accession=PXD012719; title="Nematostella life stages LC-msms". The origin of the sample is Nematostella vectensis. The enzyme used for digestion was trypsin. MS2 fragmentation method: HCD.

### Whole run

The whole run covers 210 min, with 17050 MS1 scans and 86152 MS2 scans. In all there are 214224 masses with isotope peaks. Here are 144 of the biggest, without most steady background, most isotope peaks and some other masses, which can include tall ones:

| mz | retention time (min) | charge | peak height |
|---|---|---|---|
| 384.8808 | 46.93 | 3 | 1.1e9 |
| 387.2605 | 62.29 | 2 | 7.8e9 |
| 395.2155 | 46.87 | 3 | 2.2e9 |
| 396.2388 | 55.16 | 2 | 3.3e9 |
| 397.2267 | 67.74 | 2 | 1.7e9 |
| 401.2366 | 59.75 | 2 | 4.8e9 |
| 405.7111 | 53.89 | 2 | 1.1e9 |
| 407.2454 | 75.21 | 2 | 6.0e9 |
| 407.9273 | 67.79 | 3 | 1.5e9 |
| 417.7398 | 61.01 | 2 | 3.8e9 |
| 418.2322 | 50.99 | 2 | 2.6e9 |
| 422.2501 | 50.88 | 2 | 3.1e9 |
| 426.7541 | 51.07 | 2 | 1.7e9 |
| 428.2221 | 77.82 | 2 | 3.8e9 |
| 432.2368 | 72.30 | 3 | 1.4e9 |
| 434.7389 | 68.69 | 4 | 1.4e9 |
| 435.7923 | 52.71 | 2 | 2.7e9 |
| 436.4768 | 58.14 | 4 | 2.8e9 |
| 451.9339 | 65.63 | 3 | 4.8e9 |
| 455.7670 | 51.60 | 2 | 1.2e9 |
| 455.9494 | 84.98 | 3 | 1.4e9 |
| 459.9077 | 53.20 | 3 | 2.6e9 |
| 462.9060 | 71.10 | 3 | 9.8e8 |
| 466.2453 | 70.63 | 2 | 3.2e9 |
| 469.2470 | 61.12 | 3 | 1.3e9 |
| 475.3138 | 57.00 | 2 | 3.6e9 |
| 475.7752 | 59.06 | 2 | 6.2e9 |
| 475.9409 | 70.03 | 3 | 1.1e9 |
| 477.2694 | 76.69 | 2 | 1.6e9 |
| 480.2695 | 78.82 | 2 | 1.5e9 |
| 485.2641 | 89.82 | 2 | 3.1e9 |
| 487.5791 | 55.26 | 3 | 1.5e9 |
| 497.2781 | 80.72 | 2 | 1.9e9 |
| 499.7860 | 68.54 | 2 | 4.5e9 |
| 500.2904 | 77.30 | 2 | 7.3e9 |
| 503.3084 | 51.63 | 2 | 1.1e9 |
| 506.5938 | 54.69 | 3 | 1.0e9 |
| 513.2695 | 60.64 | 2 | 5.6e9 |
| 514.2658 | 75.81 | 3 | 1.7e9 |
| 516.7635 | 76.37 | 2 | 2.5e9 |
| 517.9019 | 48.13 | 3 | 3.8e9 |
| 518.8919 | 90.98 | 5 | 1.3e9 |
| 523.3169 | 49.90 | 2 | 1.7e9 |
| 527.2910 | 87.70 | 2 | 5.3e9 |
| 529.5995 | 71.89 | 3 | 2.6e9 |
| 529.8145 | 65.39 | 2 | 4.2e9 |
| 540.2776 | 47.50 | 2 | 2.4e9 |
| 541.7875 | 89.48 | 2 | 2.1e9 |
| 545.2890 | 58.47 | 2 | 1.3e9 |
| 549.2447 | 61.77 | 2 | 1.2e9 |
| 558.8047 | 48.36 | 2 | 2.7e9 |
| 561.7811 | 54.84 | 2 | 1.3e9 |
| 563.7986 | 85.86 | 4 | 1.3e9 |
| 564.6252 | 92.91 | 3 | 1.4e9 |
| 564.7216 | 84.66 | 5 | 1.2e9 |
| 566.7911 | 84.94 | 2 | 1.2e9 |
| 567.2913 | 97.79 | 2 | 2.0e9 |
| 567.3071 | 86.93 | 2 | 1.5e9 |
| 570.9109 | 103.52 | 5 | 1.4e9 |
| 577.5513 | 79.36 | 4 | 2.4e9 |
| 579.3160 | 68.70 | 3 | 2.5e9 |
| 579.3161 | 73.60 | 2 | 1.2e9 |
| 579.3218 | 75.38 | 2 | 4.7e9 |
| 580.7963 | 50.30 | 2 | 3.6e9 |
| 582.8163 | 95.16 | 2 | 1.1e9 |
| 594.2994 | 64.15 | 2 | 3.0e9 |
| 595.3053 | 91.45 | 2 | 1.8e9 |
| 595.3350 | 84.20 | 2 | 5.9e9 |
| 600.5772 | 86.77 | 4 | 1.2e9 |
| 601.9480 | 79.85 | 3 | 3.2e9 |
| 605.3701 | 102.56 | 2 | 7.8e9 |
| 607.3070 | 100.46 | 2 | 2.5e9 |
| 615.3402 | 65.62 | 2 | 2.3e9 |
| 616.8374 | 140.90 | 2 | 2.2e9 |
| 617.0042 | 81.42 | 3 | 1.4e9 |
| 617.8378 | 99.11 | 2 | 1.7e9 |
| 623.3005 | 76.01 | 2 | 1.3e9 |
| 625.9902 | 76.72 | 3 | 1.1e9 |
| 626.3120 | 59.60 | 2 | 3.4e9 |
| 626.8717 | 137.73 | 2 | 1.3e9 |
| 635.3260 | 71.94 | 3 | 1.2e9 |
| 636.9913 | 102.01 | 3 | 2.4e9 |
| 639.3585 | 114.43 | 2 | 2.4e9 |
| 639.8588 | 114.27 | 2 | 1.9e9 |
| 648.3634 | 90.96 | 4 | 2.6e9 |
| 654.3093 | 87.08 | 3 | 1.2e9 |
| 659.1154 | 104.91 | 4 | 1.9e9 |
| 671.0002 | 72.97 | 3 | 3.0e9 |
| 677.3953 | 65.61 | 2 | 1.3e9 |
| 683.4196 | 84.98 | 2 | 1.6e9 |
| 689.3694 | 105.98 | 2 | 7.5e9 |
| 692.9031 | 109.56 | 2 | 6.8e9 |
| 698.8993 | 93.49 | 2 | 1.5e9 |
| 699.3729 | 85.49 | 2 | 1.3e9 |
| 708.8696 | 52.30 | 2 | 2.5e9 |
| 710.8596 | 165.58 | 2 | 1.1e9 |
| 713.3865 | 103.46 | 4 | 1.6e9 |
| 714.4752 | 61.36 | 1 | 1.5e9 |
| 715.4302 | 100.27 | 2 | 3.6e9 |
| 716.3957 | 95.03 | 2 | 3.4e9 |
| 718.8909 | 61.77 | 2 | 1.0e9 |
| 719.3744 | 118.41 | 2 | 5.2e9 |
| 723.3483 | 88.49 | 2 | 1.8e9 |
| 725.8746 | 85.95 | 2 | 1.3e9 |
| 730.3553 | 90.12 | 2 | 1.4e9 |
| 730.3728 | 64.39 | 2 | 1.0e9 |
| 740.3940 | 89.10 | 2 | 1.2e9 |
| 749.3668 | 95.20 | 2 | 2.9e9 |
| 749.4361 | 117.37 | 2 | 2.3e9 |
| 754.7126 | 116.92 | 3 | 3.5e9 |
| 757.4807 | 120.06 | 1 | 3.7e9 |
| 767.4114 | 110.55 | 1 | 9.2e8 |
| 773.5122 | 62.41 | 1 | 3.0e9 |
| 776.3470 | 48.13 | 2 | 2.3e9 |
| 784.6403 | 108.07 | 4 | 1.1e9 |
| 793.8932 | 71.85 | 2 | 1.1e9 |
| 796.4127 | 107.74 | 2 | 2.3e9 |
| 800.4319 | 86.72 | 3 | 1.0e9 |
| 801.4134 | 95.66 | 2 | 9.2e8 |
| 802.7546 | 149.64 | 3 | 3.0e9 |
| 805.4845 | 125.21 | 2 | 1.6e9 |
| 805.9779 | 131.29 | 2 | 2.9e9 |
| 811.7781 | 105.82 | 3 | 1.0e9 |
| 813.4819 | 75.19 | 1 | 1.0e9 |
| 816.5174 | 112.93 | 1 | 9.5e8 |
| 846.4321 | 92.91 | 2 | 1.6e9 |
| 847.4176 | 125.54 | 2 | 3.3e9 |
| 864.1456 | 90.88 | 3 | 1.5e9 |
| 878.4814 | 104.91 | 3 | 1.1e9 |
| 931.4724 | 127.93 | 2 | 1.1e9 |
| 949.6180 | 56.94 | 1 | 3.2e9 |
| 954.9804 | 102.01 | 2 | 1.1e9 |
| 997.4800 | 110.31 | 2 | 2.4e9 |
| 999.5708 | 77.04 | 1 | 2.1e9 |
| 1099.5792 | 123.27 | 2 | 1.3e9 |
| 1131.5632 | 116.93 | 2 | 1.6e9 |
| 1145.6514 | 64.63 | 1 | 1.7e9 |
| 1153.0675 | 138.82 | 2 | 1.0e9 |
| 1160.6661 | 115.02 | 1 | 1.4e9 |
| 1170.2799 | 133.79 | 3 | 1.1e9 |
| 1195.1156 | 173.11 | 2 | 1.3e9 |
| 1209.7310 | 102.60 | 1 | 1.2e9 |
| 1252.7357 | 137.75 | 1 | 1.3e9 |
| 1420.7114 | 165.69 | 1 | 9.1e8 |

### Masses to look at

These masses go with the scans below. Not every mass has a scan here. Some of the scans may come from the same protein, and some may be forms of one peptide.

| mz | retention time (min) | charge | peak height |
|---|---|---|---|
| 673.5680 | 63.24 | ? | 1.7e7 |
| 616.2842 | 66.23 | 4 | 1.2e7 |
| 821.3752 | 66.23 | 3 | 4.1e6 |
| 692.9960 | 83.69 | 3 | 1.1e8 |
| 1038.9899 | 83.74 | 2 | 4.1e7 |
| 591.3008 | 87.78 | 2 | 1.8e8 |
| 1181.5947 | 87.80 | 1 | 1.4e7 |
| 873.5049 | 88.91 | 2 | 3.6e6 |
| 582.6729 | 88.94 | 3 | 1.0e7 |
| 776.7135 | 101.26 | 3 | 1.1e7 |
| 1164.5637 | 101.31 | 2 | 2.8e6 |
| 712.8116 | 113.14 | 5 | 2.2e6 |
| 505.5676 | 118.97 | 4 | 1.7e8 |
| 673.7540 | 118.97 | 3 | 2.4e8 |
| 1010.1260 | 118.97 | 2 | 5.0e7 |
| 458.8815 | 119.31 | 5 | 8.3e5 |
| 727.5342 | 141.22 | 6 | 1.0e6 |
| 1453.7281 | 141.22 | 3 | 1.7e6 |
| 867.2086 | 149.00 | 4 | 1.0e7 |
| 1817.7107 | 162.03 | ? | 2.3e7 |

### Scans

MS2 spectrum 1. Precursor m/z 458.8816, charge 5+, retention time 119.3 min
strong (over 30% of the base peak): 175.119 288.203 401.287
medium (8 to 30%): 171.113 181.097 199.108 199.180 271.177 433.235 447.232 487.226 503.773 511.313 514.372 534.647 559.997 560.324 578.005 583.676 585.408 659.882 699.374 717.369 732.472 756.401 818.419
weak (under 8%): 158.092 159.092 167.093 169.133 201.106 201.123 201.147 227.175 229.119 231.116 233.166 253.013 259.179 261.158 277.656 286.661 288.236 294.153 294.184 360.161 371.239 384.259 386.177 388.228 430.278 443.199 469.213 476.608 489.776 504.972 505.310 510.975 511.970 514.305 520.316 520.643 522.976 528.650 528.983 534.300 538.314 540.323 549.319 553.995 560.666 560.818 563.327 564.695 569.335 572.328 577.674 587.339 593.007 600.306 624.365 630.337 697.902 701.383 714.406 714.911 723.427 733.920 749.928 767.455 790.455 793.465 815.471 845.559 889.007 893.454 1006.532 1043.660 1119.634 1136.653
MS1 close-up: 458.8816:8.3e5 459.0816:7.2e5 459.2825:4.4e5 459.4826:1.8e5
Putative IDs:
1. DRNTIVGHILKPTIFALLLR | 0.99
Identified fragments:
158.09	y1-NH3
171.11	int(PT-CO)
175.12	y1
181.10	int(PT-H2O)
199.11	int(PT)
199.18	int(IL-CO)
201.15	y3 2+
227.18	int(IL)
233.17	int(IF-CO)
261.16	int(IF)
271.18	y2-NH3
288.20	y2
384.26	y3-NH3
386.18	b3
401.29	y3
447.23	b8 2+
469.21	b4-H2O
487.23	b4
503.77	b9 2+
514.37	y4
560.32	b10 2+
569.34	b15 3+
585.41	y5
593.01	b16 3+
600.31	b5
624.37	b11 2+
699.37	b6
714.41	b13-H2O 2+
714.91	b13-NH3 2+
732.47	y6
756.40	b7
845.56	y7
889.01	b16 2+
893.45	b8
1006.53	b9
1043.66	y9
1119.63	b10

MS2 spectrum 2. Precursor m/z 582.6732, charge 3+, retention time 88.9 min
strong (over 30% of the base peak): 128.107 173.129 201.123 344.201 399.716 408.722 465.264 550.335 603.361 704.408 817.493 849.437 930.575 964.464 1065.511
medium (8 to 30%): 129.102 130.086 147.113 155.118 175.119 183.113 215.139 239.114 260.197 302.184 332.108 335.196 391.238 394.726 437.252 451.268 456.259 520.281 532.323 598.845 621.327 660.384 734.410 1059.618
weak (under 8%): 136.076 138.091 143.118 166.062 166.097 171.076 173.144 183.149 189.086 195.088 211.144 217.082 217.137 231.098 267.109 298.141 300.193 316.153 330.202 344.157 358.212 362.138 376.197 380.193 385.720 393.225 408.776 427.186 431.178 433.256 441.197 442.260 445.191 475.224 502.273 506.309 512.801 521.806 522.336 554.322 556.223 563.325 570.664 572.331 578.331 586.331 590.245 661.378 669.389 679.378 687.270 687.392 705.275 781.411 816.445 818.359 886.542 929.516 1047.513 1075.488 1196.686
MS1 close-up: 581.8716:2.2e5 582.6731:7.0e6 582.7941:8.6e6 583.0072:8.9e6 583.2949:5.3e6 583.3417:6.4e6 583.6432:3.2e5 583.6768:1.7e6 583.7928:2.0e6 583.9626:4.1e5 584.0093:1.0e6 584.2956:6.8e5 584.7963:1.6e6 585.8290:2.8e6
Putative IDs: not identified

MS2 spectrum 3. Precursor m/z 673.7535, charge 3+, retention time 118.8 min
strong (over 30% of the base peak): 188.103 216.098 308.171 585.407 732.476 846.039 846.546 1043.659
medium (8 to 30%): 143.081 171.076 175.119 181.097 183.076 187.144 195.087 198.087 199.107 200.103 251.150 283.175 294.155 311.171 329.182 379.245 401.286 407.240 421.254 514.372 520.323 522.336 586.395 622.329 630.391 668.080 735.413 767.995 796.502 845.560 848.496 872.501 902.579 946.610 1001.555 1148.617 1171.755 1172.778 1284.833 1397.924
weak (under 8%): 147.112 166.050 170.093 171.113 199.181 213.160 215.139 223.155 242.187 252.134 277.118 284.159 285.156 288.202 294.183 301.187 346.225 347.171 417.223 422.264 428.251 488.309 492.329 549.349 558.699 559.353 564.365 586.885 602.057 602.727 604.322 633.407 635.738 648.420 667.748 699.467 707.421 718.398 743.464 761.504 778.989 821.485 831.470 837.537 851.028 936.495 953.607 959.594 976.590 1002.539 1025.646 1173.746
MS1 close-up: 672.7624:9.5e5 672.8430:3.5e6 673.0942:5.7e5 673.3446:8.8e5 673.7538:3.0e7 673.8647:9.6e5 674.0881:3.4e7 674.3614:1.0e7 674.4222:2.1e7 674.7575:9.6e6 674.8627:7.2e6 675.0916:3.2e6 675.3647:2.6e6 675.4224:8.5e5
Compared with scan 1, this peptide measures about 271.13 Da lighter. Recurring here: that scan's y1, y2, y3, y4, y5, y6, y7 and y9. Shifted by that mass: that scan's b4 to 216.10 (b2 here), b5 to 329.18 (b3 here), b6 to 428.25 (b4 here), b8 to 622.33 (b6 here), b9 to 735.41 (b7 here).
Putative IDs:
1. NTIVGHILKPTIFALLLR | 0.99
Identified fragments:
171.11	int(PT-CO)
175.12	y1
181.10	int(PT-H2O)
187.14	int(TI-CO)
188.10	a2
195.09	int(GH)
198.09	b2-H2O
199.11	int(PT)
213.16	int(IV)
215.14	int(TI)
216.10	b2
223.16	int(HI-CO)
242.19	int(LK)
251.15	int(HI)
288.20	y2
294.16	int(VGH)
301.19	a3
308.17	int(GHI)
311.17	b3-H2O
329.18	b3
401.29	y3
407.24	int(IVGH)
421.25	int(GHIL)
428.25	b4
492.33	int(HILK)
514.37	y4
522.34	y9 2+
564.37	y15 3+
585.41	y5
602.06	y16 3+
604.32	b6-H2O
622.33	b6
635.74	y17 3+
667.75	parent-H2O 3+
668.08	parent-NH3 3+
699.47	y12 2+
707.42	a7
732.48	y6
735.41	b7
768.00	y13 2+
796.50	y14 2+
831.47	b8-NH3
845.56	y7
846.04	y15 2+
846.55	y15 2+ M+1
848.50	b8
902.58	y16 2+
946.61	y8
976.59	b9
1025.65	y9-H2O
1043.66	y9
1171.76	y10
1284.83	y11
1397.92	y12

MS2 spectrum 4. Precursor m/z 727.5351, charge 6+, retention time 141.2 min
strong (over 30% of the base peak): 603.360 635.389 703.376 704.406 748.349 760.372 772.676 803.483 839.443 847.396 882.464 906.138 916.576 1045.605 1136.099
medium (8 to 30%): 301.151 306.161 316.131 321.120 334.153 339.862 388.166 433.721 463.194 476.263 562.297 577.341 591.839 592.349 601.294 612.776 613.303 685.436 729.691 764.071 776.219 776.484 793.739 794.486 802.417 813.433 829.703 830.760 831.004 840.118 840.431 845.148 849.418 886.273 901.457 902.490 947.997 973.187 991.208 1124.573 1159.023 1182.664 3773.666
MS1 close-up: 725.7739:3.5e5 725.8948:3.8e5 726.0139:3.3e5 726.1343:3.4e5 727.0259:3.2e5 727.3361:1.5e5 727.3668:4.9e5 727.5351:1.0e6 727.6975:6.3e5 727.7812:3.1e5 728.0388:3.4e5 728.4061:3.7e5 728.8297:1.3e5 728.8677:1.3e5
Putative IDs:
1. DGIFWEFYQQGASIAELNGNDDRHTVVLHELVTPIFAR selected as M+2 | 0.45
2. DGIFWEFYQQGASIAELN(+0.98)GNDDRHTVVLHELVTPIFAR selected as M+1 | 0.10
The extra dalton could be deamidation or an isotope peak.
Identified fragments for the leading candidate:
463.19	int(FWE)
591.84	y10 2+
603.36	y5
704.41	y6
803.48	y7
839.44	y22 3+
882.46	y23 3+
906.14	y24 3+
916.58	y8
1045.61	y9
1136.10	y20-H2O 2+
1182.66	y10

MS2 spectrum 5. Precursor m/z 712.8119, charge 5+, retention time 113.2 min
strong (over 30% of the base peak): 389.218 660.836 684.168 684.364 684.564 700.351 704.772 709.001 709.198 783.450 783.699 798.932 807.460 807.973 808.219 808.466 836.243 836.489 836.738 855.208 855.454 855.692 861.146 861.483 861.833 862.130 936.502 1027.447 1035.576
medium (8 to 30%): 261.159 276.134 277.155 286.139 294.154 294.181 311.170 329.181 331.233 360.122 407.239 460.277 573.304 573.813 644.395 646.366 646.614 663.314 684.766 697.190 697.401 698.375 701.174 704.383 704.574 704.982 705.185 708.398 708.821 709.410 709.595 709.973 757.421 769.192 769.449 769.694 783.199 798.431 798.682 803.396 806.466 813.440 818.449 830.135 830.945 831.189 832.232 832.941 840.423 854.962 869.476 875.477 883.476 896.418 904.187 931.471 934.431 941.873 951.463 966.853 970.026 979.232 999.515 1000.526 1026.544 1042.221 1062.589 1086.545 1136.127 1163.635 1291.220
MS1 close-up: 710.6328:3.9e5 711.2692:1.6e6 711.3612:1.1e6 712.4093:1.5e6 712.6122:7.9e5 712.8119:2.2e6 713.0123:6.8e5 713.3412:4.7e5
Putative IDs:
1. NTIVGHILKPTIFALLLRVHPHSWLGHISMR selected as M+3 | 0.90
Identified fragments:
311.17	b3-H2O
329.18	b3
644.40	b12 2+
660.84	y11 2+
700.35	y6
708.40	y18 3+
709.41	b13-NH3 2+
757.42	y19 3+
813.44	y7
861.15	y22 3+
861.48	y22 3+ M+1
970.03	y16 2+
979.23	y25 3+
999.52	y8
1000.53	y8 M+1
1086.55	y9
1291.22	y22 2+

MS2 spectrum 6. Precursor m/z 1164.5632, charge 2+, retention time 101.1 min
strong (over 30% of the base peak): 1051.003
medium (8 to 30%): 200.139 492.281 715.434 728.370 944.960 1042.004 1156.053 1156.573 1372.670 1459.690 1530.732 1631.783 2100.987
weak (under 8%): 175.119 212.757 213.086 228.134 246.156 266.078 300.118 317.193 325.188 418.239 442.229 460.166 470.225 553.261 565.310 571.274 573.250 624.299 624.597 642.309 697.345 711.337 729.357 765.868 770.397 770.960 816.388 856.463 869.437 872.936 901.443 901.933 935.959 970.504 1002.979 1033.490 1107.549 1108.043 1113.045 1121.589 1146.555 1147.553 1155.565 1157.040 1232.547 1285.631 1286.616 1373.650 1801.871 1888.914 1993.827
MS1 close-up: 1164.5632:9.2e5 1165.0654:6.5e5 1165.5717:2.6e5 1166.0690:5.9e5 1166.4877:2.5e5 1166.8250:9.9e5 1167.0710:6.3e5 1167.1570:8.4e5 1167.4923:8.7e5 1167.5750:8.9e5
Putative IDs:
1. NIPDSGLTASSEWNKYFTAAR | 0.99
Identified fragments:
175.12	y1
200.14	a2
213.09	int(PD)
228.13	b2
246.16	y2
300.12	int(PDS)
317.19	y3
325.19	b3
418.24	y4
470.23	int(PDSGL)
565.31	y5
571.27	int(PDSGLT)
697.35	b7
711.34	y6-NH3
728.37	y6
765.87	y13 2+
816.39	y14 2+
856.46	y7
869.44	b9
872.94	y15 2+
901.44	y16 2+
935.96	y17-H2O 2+
944.96	y17 2+
970.50	y8
1033.49	b19-NH3 2+
1042.00	b19 2+
1051.00	y19 2+
1107.55	y20 2+
1155.57	parent-H2O 2+
1156.05	parent-NH3 2+
1156.57	y9
1285.63	y10
1372.67	y11
1459.69	y12
1530.73	y13
1631.78	y14
1801.87	y16
1888.91	y17
2100.99	y19

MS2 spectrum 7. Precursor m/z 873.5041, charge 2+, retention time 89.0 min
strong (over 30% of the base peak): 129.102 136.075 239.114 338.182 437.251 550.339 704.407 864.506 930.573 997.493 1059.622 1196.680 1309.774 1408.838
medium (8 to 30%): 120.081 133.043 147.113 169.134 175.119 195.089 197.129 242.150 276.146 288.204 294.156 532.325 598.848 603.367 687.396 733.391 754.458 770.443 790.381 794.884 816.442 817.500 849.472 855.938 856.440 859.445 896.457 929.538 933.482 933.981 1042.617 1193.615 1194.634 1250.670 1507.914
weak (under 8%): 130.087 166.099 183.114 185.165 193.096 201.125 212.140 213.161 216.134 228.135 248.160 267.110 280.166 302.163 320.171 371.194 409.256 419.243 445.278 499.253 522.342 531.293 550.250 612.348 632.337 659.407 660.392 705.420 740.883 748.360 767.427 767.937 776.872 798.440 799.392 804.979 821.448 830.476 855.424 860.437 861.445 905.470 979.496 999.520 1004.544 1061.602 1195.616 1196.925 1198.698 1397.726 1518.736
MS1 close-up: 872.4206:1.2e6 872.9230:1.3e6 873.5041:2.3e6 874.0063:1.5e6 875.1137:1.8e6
Putative IDs: no peptide assigned

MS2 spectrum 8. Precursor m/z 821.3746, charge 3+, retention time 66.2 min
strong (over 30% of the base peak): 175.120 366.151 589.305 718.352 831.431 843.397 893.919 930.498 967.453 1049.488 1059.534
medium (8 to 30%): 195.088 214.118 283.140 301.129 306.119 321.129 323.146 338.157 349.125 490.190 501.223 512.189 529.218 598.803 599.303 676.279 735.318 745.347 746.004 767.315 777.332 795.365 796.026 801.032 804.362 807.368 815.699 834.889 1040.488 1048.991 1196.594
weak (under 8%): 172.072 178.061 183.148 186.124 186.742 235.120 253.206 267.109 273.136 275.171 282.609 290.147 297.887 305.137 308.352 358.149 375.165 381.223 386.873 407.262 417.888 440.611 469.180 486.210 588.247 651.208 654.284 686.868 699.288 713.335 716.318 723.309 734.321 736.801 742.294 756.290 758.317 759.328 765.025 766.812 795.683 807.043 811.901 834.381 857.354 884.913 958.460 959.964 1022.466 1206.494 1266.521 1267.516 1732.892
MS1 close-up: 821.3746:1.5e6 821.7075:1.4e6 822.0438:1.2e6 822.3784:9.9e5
Putative IDs:
1. (+43.01)-QGHYFTPYNDHEVLEGNKDR | 0.85
Identified fragments:
172.07	b1
175.12	y1
195.09	int(GH)
267.11	int(HE)
273.14	int(HY-CO)
290.15	y2
301.13	int(HY)
338.16	a3
349.13	b3-NH3
358.15	int(GHY)
366.15	b3
375.17	int(PYN)
490.19	int(PYND)
501.22	a4
512.19	b4-NH3
529.22	b4
589.31	y5
598.80	y10 2+
599.30	y10 2+ M+1
676.28	b5
713.34	y12 2+
718.35	y6
745.35	y18 3+
756.29	int(PYNDHE)
759.33	b6-H2O
766.81	b12 2+
767.32	b12 2+ M+1
777.33	b6
815.70	parent-NH3 3+
831.43	y7
834.38	y14-H2O 2+
834.89	y14-NH3 2+
843.40	y14 2+
857.35	b7-NH3
884.91	y15-H2O 2+
893.92	y15 2+
930.50	y8
958.46	y16-H2O 2+
967.45	y16 2+
1048.99	y17 2+
1049.49	y17 2+ M+1
1059.53	y9
1196.59	y10
1266.52	b10
1267.52	b10 M+1

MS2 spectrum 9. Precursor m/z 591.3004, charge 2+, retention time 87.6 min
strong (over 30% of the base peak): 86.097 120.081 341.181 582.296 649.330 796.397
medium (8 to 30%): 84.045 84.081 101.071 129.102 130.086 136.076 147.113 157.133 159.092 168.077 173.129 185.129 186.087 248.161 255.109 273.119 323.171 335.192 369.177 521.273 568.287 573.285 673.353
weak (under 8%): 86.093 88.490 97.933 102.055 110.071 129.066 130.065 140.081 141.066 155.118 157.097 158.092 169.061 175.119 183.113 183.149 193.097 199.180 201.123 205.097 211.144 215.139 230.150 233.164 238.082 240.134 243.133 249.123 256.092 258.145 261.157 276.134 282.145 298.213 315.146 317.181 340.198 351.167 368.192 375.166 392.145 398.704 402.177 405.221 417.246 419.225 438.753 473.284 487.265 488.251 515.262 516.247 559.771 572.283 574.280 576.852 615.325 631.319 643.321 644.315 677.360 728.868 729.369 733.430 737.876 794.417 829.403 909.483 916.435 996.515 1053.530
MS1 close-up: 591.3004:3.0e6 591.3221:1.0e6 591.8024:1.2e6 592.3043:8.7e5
Putative IDs:
1. QGSLFGAWSTK | 0.99
Identified fragments:
84.05	imm Q-NH3
84.08	imm K-NH3
86.10	imm L/I
101.07	a1
120.08	imm F
129.07	int(GA)
129.10	y1-H2O
130.09	y1-NH3
147.11	y1
158.09	a2
159.09	imm W
168.08	b2-H2O
169.06	b2-NH3
173.13	int(SL-CO)
183.11	int(SL-H2O)
186.09	b2
201.12	int(SL)
205.10	int(FG)
230.15	y2-H2O
240.13	int(GSL-H2O)
248.16	y2
255.11	b3-H2O
256.09	b3-NH3
258.15	int(GSL)
273.12	b3
276.13	int(FGA)
315.15	int(GAW)
317.18	y3-H2O
335.19	y3
368.19	b4-H2O
369.18	b4-NH3
375.17	int(WST)
398.70	y7 2+
402.18	int(GAWS)
515.26	b5-H2O
516.25	b5-NH3
521.27	y4
572.28	b6-H2O
582.30	parent-H2O 2+
631.32	y6-H2O
643.32	b7-H2O
649.33	y6
796.40	y7
829.40	b8-H2O
909.48	y8
916.44	b9-H2O
996.52	y9
1053.53	y10

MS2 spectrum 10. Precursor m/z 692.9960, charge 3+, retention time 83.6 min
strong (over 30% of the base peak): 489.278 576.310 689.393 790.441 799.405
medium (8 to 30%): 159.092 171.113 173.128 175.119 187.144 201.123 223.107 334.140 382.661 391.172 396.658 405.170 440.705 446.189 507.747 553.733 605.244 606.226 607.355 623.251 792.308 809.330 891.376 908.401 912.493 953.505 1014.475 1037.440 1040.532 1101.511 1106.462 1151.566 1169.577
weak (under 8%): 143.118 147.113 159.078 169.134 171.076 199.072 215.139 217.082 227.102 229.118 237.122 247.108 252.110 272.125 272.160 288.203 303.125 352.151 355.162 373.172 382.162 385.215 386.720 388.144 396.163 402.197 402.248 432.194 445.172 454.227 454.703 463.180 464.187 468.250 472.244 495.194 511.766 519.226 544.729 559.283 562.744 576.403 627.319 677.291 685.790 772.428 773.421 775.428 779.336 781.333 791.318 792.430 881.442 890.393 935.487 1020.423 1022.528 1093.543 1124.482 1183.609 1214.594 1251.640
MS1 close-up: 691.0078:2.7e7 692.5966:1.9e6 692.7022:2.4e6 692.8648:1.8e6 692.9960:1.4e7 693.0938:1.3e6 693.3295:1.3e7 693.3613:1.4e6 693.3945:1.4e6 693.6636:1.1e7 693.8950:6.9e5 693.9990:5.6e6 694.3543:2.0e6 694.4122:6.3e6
Putative IDs:
1. QDHNQWVESYTLSSNLR | 0.99
Identified fragments:
159.09	imm W
173.13	int(LS-CO)
175.12	y1
187.14	int(TL-CO)
199.07	int(ES-H2O)
201.12	int(LS)
215.14	int(TL)
217.08	int(ES)
229.12	int(VE)
252.11	int(HN)
288.20	y2
303.13	b5-H2O 2+
334.14	int(SYT-H2O)
352.15	int(SYT)
385.22	y3-NH3
386.72	y7-H2O 2+
396.16	b6-H2O 2+
396.66	b6-NH3 2+
402.20	int(LSSN)
402.25	y3
405.17	b6 2+
446.19	b7-NH3 2+
454.70	b7 2+
468.25	y8-H2O 2+
489.28	y4
495.19	b4
511.77	y9-H2O 2+
519.23	b8 2+
553.73	b9-H2O 2+
559.28	y5-NH3
562.74	b9 2+
576.31	y5
605.24	b5-H2O
606.23	b5-NH3
623.25	b5
685.79	b11-H2O 2+
689.39	y6
772.43	y7-H2O
773.42	y7-NH3
781.33	a6
790.44	y7
791.32	b6-H2O
792.31	b6-NH3
809.33	b6
890.39	b7-H2O
891.38	b7-NH3
908.40	b7
935.49	y8-H2O
953.51	y8
1020.42	b8-NH3
1022.53	y9-H2O
1037.44	b8
1040.53	y9
1106.46	b9-H2O
1124.48	b9
1151.57	y10-H2O
1169.58	y10

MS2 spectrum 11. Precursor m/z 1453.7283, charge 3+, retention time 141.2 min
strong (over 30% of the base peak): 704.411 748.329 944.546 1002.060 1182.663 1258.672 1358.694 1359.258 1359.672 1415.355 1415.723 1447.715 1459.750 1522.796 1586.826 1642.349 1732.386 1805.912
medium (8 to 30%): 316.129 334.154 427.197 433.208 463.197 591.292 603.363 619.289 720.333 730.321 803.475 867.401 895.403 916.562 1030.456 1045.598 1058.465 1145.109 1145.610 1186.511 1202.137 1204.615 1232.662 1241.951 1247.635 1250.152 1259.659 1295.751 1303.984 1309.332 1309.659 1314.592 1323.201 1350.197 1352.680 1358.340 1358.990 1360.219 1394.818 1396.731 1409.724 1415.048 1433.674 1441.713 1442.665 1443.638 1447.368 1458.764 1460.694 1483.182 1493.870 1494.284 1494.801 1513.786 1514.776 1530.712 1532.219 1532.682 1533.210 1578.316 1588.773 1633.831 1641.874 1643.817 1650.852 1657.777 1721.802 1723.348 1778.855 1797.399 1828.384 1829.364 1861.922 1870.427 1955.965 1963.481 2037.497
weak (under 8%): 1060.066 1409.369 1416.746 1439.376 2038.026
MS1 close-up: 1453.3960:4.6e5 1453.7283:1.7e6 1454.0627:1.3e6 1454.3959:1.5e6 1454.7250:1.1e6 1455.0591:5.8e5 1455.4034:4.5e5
Putative IDs:
1. DGIFWEFYQQGASIAELNGNDDRHTVVLHELVTPIFAR selected as M+1 | 0.99
Identified fragments:
316.13	int(WE)
334.15	int(FW)
433.21	b4
463.20	int(FWE)
591.29	a5
603.36	y5
619.29	b5
704.41	y6
720.33	a6
730.32	b6-H2O
748.33	b6
803.48	y7
867.40	a7
895.40	b7
916.56	y8
944.55	y16 2+
1002.06	y17 2+
1045.60	y9
1058.47	b8
1145.11	y20 2+
1145.61	y20 2+ M+1
1182.66	y10
1186.51	b9
1202.14	y21 2+
1250.15	y22-NH3 2+
1258.67	y22 2+
1295.75	y11
1314.59	b10
1323.20	y23 2+
1350.20	y24-NH3 2+
1358.34	y35 3+
1358.69	y24 2+
1394.82	y12
1415.05	y37 3+
1442.67	b12
1447.37	parent-H2O 3+
1447.72	parent-NH3 3+
1458.76	y26 2+
1493.87	y13
1494.28	y27 2+
1513.79	y28-H2O 2+
1522.80	y28 2+
1532.22	b27 2+
1578.32	y29-NH3 2+
1586.83	y29 2+
1588.77	b28 2+
1641.87	y30-H2O 2+
1642.35	y30-NH3 2+
1650.85	y30 2+
1721.80	b30 2+
1732.39	y31 2+
1797.40	y32-NH3 2+
1805.91	y32 2+
1861.92	y33-NH3 2+
1870.43	y33 2+
1963.48	y34 2+

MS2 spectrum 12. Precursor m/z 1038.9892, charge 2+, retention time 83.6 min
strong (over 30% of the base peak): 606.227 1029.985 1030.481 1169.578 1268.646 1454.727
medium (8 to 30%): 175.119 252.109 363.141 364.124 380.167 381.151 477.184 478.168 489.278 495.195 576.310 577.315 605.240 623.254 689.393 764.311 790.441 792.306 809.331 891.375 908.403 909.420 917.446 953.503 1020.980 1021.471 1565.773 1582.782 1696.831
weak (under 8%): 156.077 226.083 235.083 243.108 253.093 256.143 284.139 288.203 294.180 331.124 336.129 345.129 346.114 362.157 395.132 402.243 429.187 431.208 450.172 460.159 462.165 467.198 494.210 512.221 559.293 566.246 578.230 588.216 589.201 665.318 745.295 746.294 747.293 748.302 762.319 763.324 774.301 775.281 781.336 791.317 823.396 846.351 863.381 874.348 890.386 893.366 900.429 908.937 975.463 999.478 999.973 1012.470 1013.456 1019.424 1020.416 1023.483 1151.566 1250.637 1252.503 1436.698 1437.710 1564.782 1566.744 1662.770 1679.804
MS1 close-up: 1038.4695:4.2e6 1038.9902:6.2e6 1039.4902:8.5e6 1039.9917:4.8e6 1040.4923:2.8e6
The same neutral mass as scan 10, in a different charge state and at about the same time. Recurring here: scan 10's y2, y3, y4, y5, y6, y7, y8 and y10.
Putative IDs:
1. QDHNQWVESYTLSSNLR | 0.99
Identified fragments:
175.12	y1
226.08	b2-H2O
243.11	int(NQ)
252.11	int(HN)
253.09	int(DH)
288.20	y2
363.14	b3-H2O
364.12	b3-NH3
380.17	int(HNQ)
381.15	b3
402.24	y3
429.19	int(NQW)
467.20	a4
477.18	b4-H2O
478.17	b4-NH3
489.28	y4
495.20	b4
566.25	int(HNQW)
576.31	y5
605.24	b5-H2O
606.23	b5-NH3
623.25	b5
689.39	y6
781.34	a6
790.44	y7
791.32	b6-H2O
792.31	b6-NH3
809.33	b6
890.39	b7-H2O
891.38	b7-NH3
908.40	b7
908.94	y15-NH3 2+
917.45	y15 2+
953.50	y8
1019.42	b8-H2O
1020.42	b8-NH3
1029.99	parent-H2O 2+
1030.48	parent-NH3 2+
1151.57	y10-H2O
1169.58	y10
1250.64	y11-H2O
1268.65	y11
1437.71	y12-NH3
1454.73	y12
1564.78	y13-H2O
1582.78	y13
1679.80	y14-NH3
1696.83	y14

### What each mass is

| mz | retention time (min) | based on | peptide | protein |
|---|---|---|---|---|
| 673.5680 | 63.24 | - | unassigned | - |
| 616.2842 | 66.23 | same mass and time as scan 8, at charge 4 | (+43.01)-QGHYFTPYNDHEVLEGNKDR | Uncharacterized protein (A7SV43) |
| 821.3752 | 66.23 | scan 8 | (+43.01)-QGHYFTPYNDHEVLEGNKDR | Uncharacterized protein (A7SV43) |
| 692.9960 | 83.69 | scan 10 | QDHNQWVESYTLSSNLR | Uncharacterized protein (A7SV43) |
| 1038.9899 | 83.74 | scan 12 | QDHNQWVESYTLSSNLR | Uncharacterized protein (A7SV43) |
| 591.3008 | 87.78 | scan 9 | QGSLFGAWSTK | Uncharacterized protein (A7SV43) |
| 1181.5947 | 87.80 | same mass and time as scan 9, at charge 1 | QGSLFGAWSTK | Uncharacterized protein (A7SV43) |
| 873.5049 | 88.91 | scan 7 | unassigned | - |
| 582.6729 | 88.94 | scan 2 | unassigned | - |
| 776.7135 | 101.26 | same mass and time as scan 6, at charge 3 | NIPDSGLTASSEWNKYFTAAR | Uncharacterized protein (A7SV43) |
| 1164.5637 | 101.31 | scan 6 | NIPDSGLTASSEWNKYFTAAR | Uncharacterized protein (A7SV43) |
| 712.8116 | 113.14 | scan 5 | NTIVGHILKPTIFALLLRVHPHSWLGHISMR selected as M+3 | Uncharacterized protein (A7SV43) |
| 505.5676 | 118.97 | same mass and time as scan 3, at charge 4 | NTIVGHILKPTIFALLLR | Uncharacterized protein (A7SV43) |
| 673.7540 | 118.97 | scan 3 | NTIVGHILKPTIFALLLR | Uncharacterized protein (A7SV43) |
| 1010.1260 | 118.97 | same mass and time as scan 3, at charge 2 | NTIVGHILKPTIFALLLR | Uncharacterized protein (A7SV43) |
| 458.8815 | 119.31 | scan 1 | DRNTIVGHILKPTIFALLLR | Uncharacterized protein (A7SV43) |
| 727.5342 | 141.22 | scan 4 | DGIFWEFYQQGASIAELNGNDDRHTVVLHELVTPIFAR selected as M+2 (only a guess) | Uncharacterized protein (A7SV43), if the peptide is right |
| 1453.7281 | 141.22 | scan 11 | DGIFWEFYQQGASIAELNGNDDRHTVVLHELVTPIFAR selected as M+1 | Uncharacterized protein (A7SV43) |
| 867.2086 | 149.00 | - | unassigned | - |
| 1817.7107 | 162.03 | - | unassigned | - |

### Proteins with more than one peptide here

- Scans 1, 3, 5, 6, 8, 9, 10, 11 and 12: 8 peptides of Uncharacterized protein (NEMVEDRAFT_v1g247592, A7SV43). These scans cover residues 582-619, 662-682, 690-700 and 727-794 of its 1323 residues. Scan 4 may belong here too.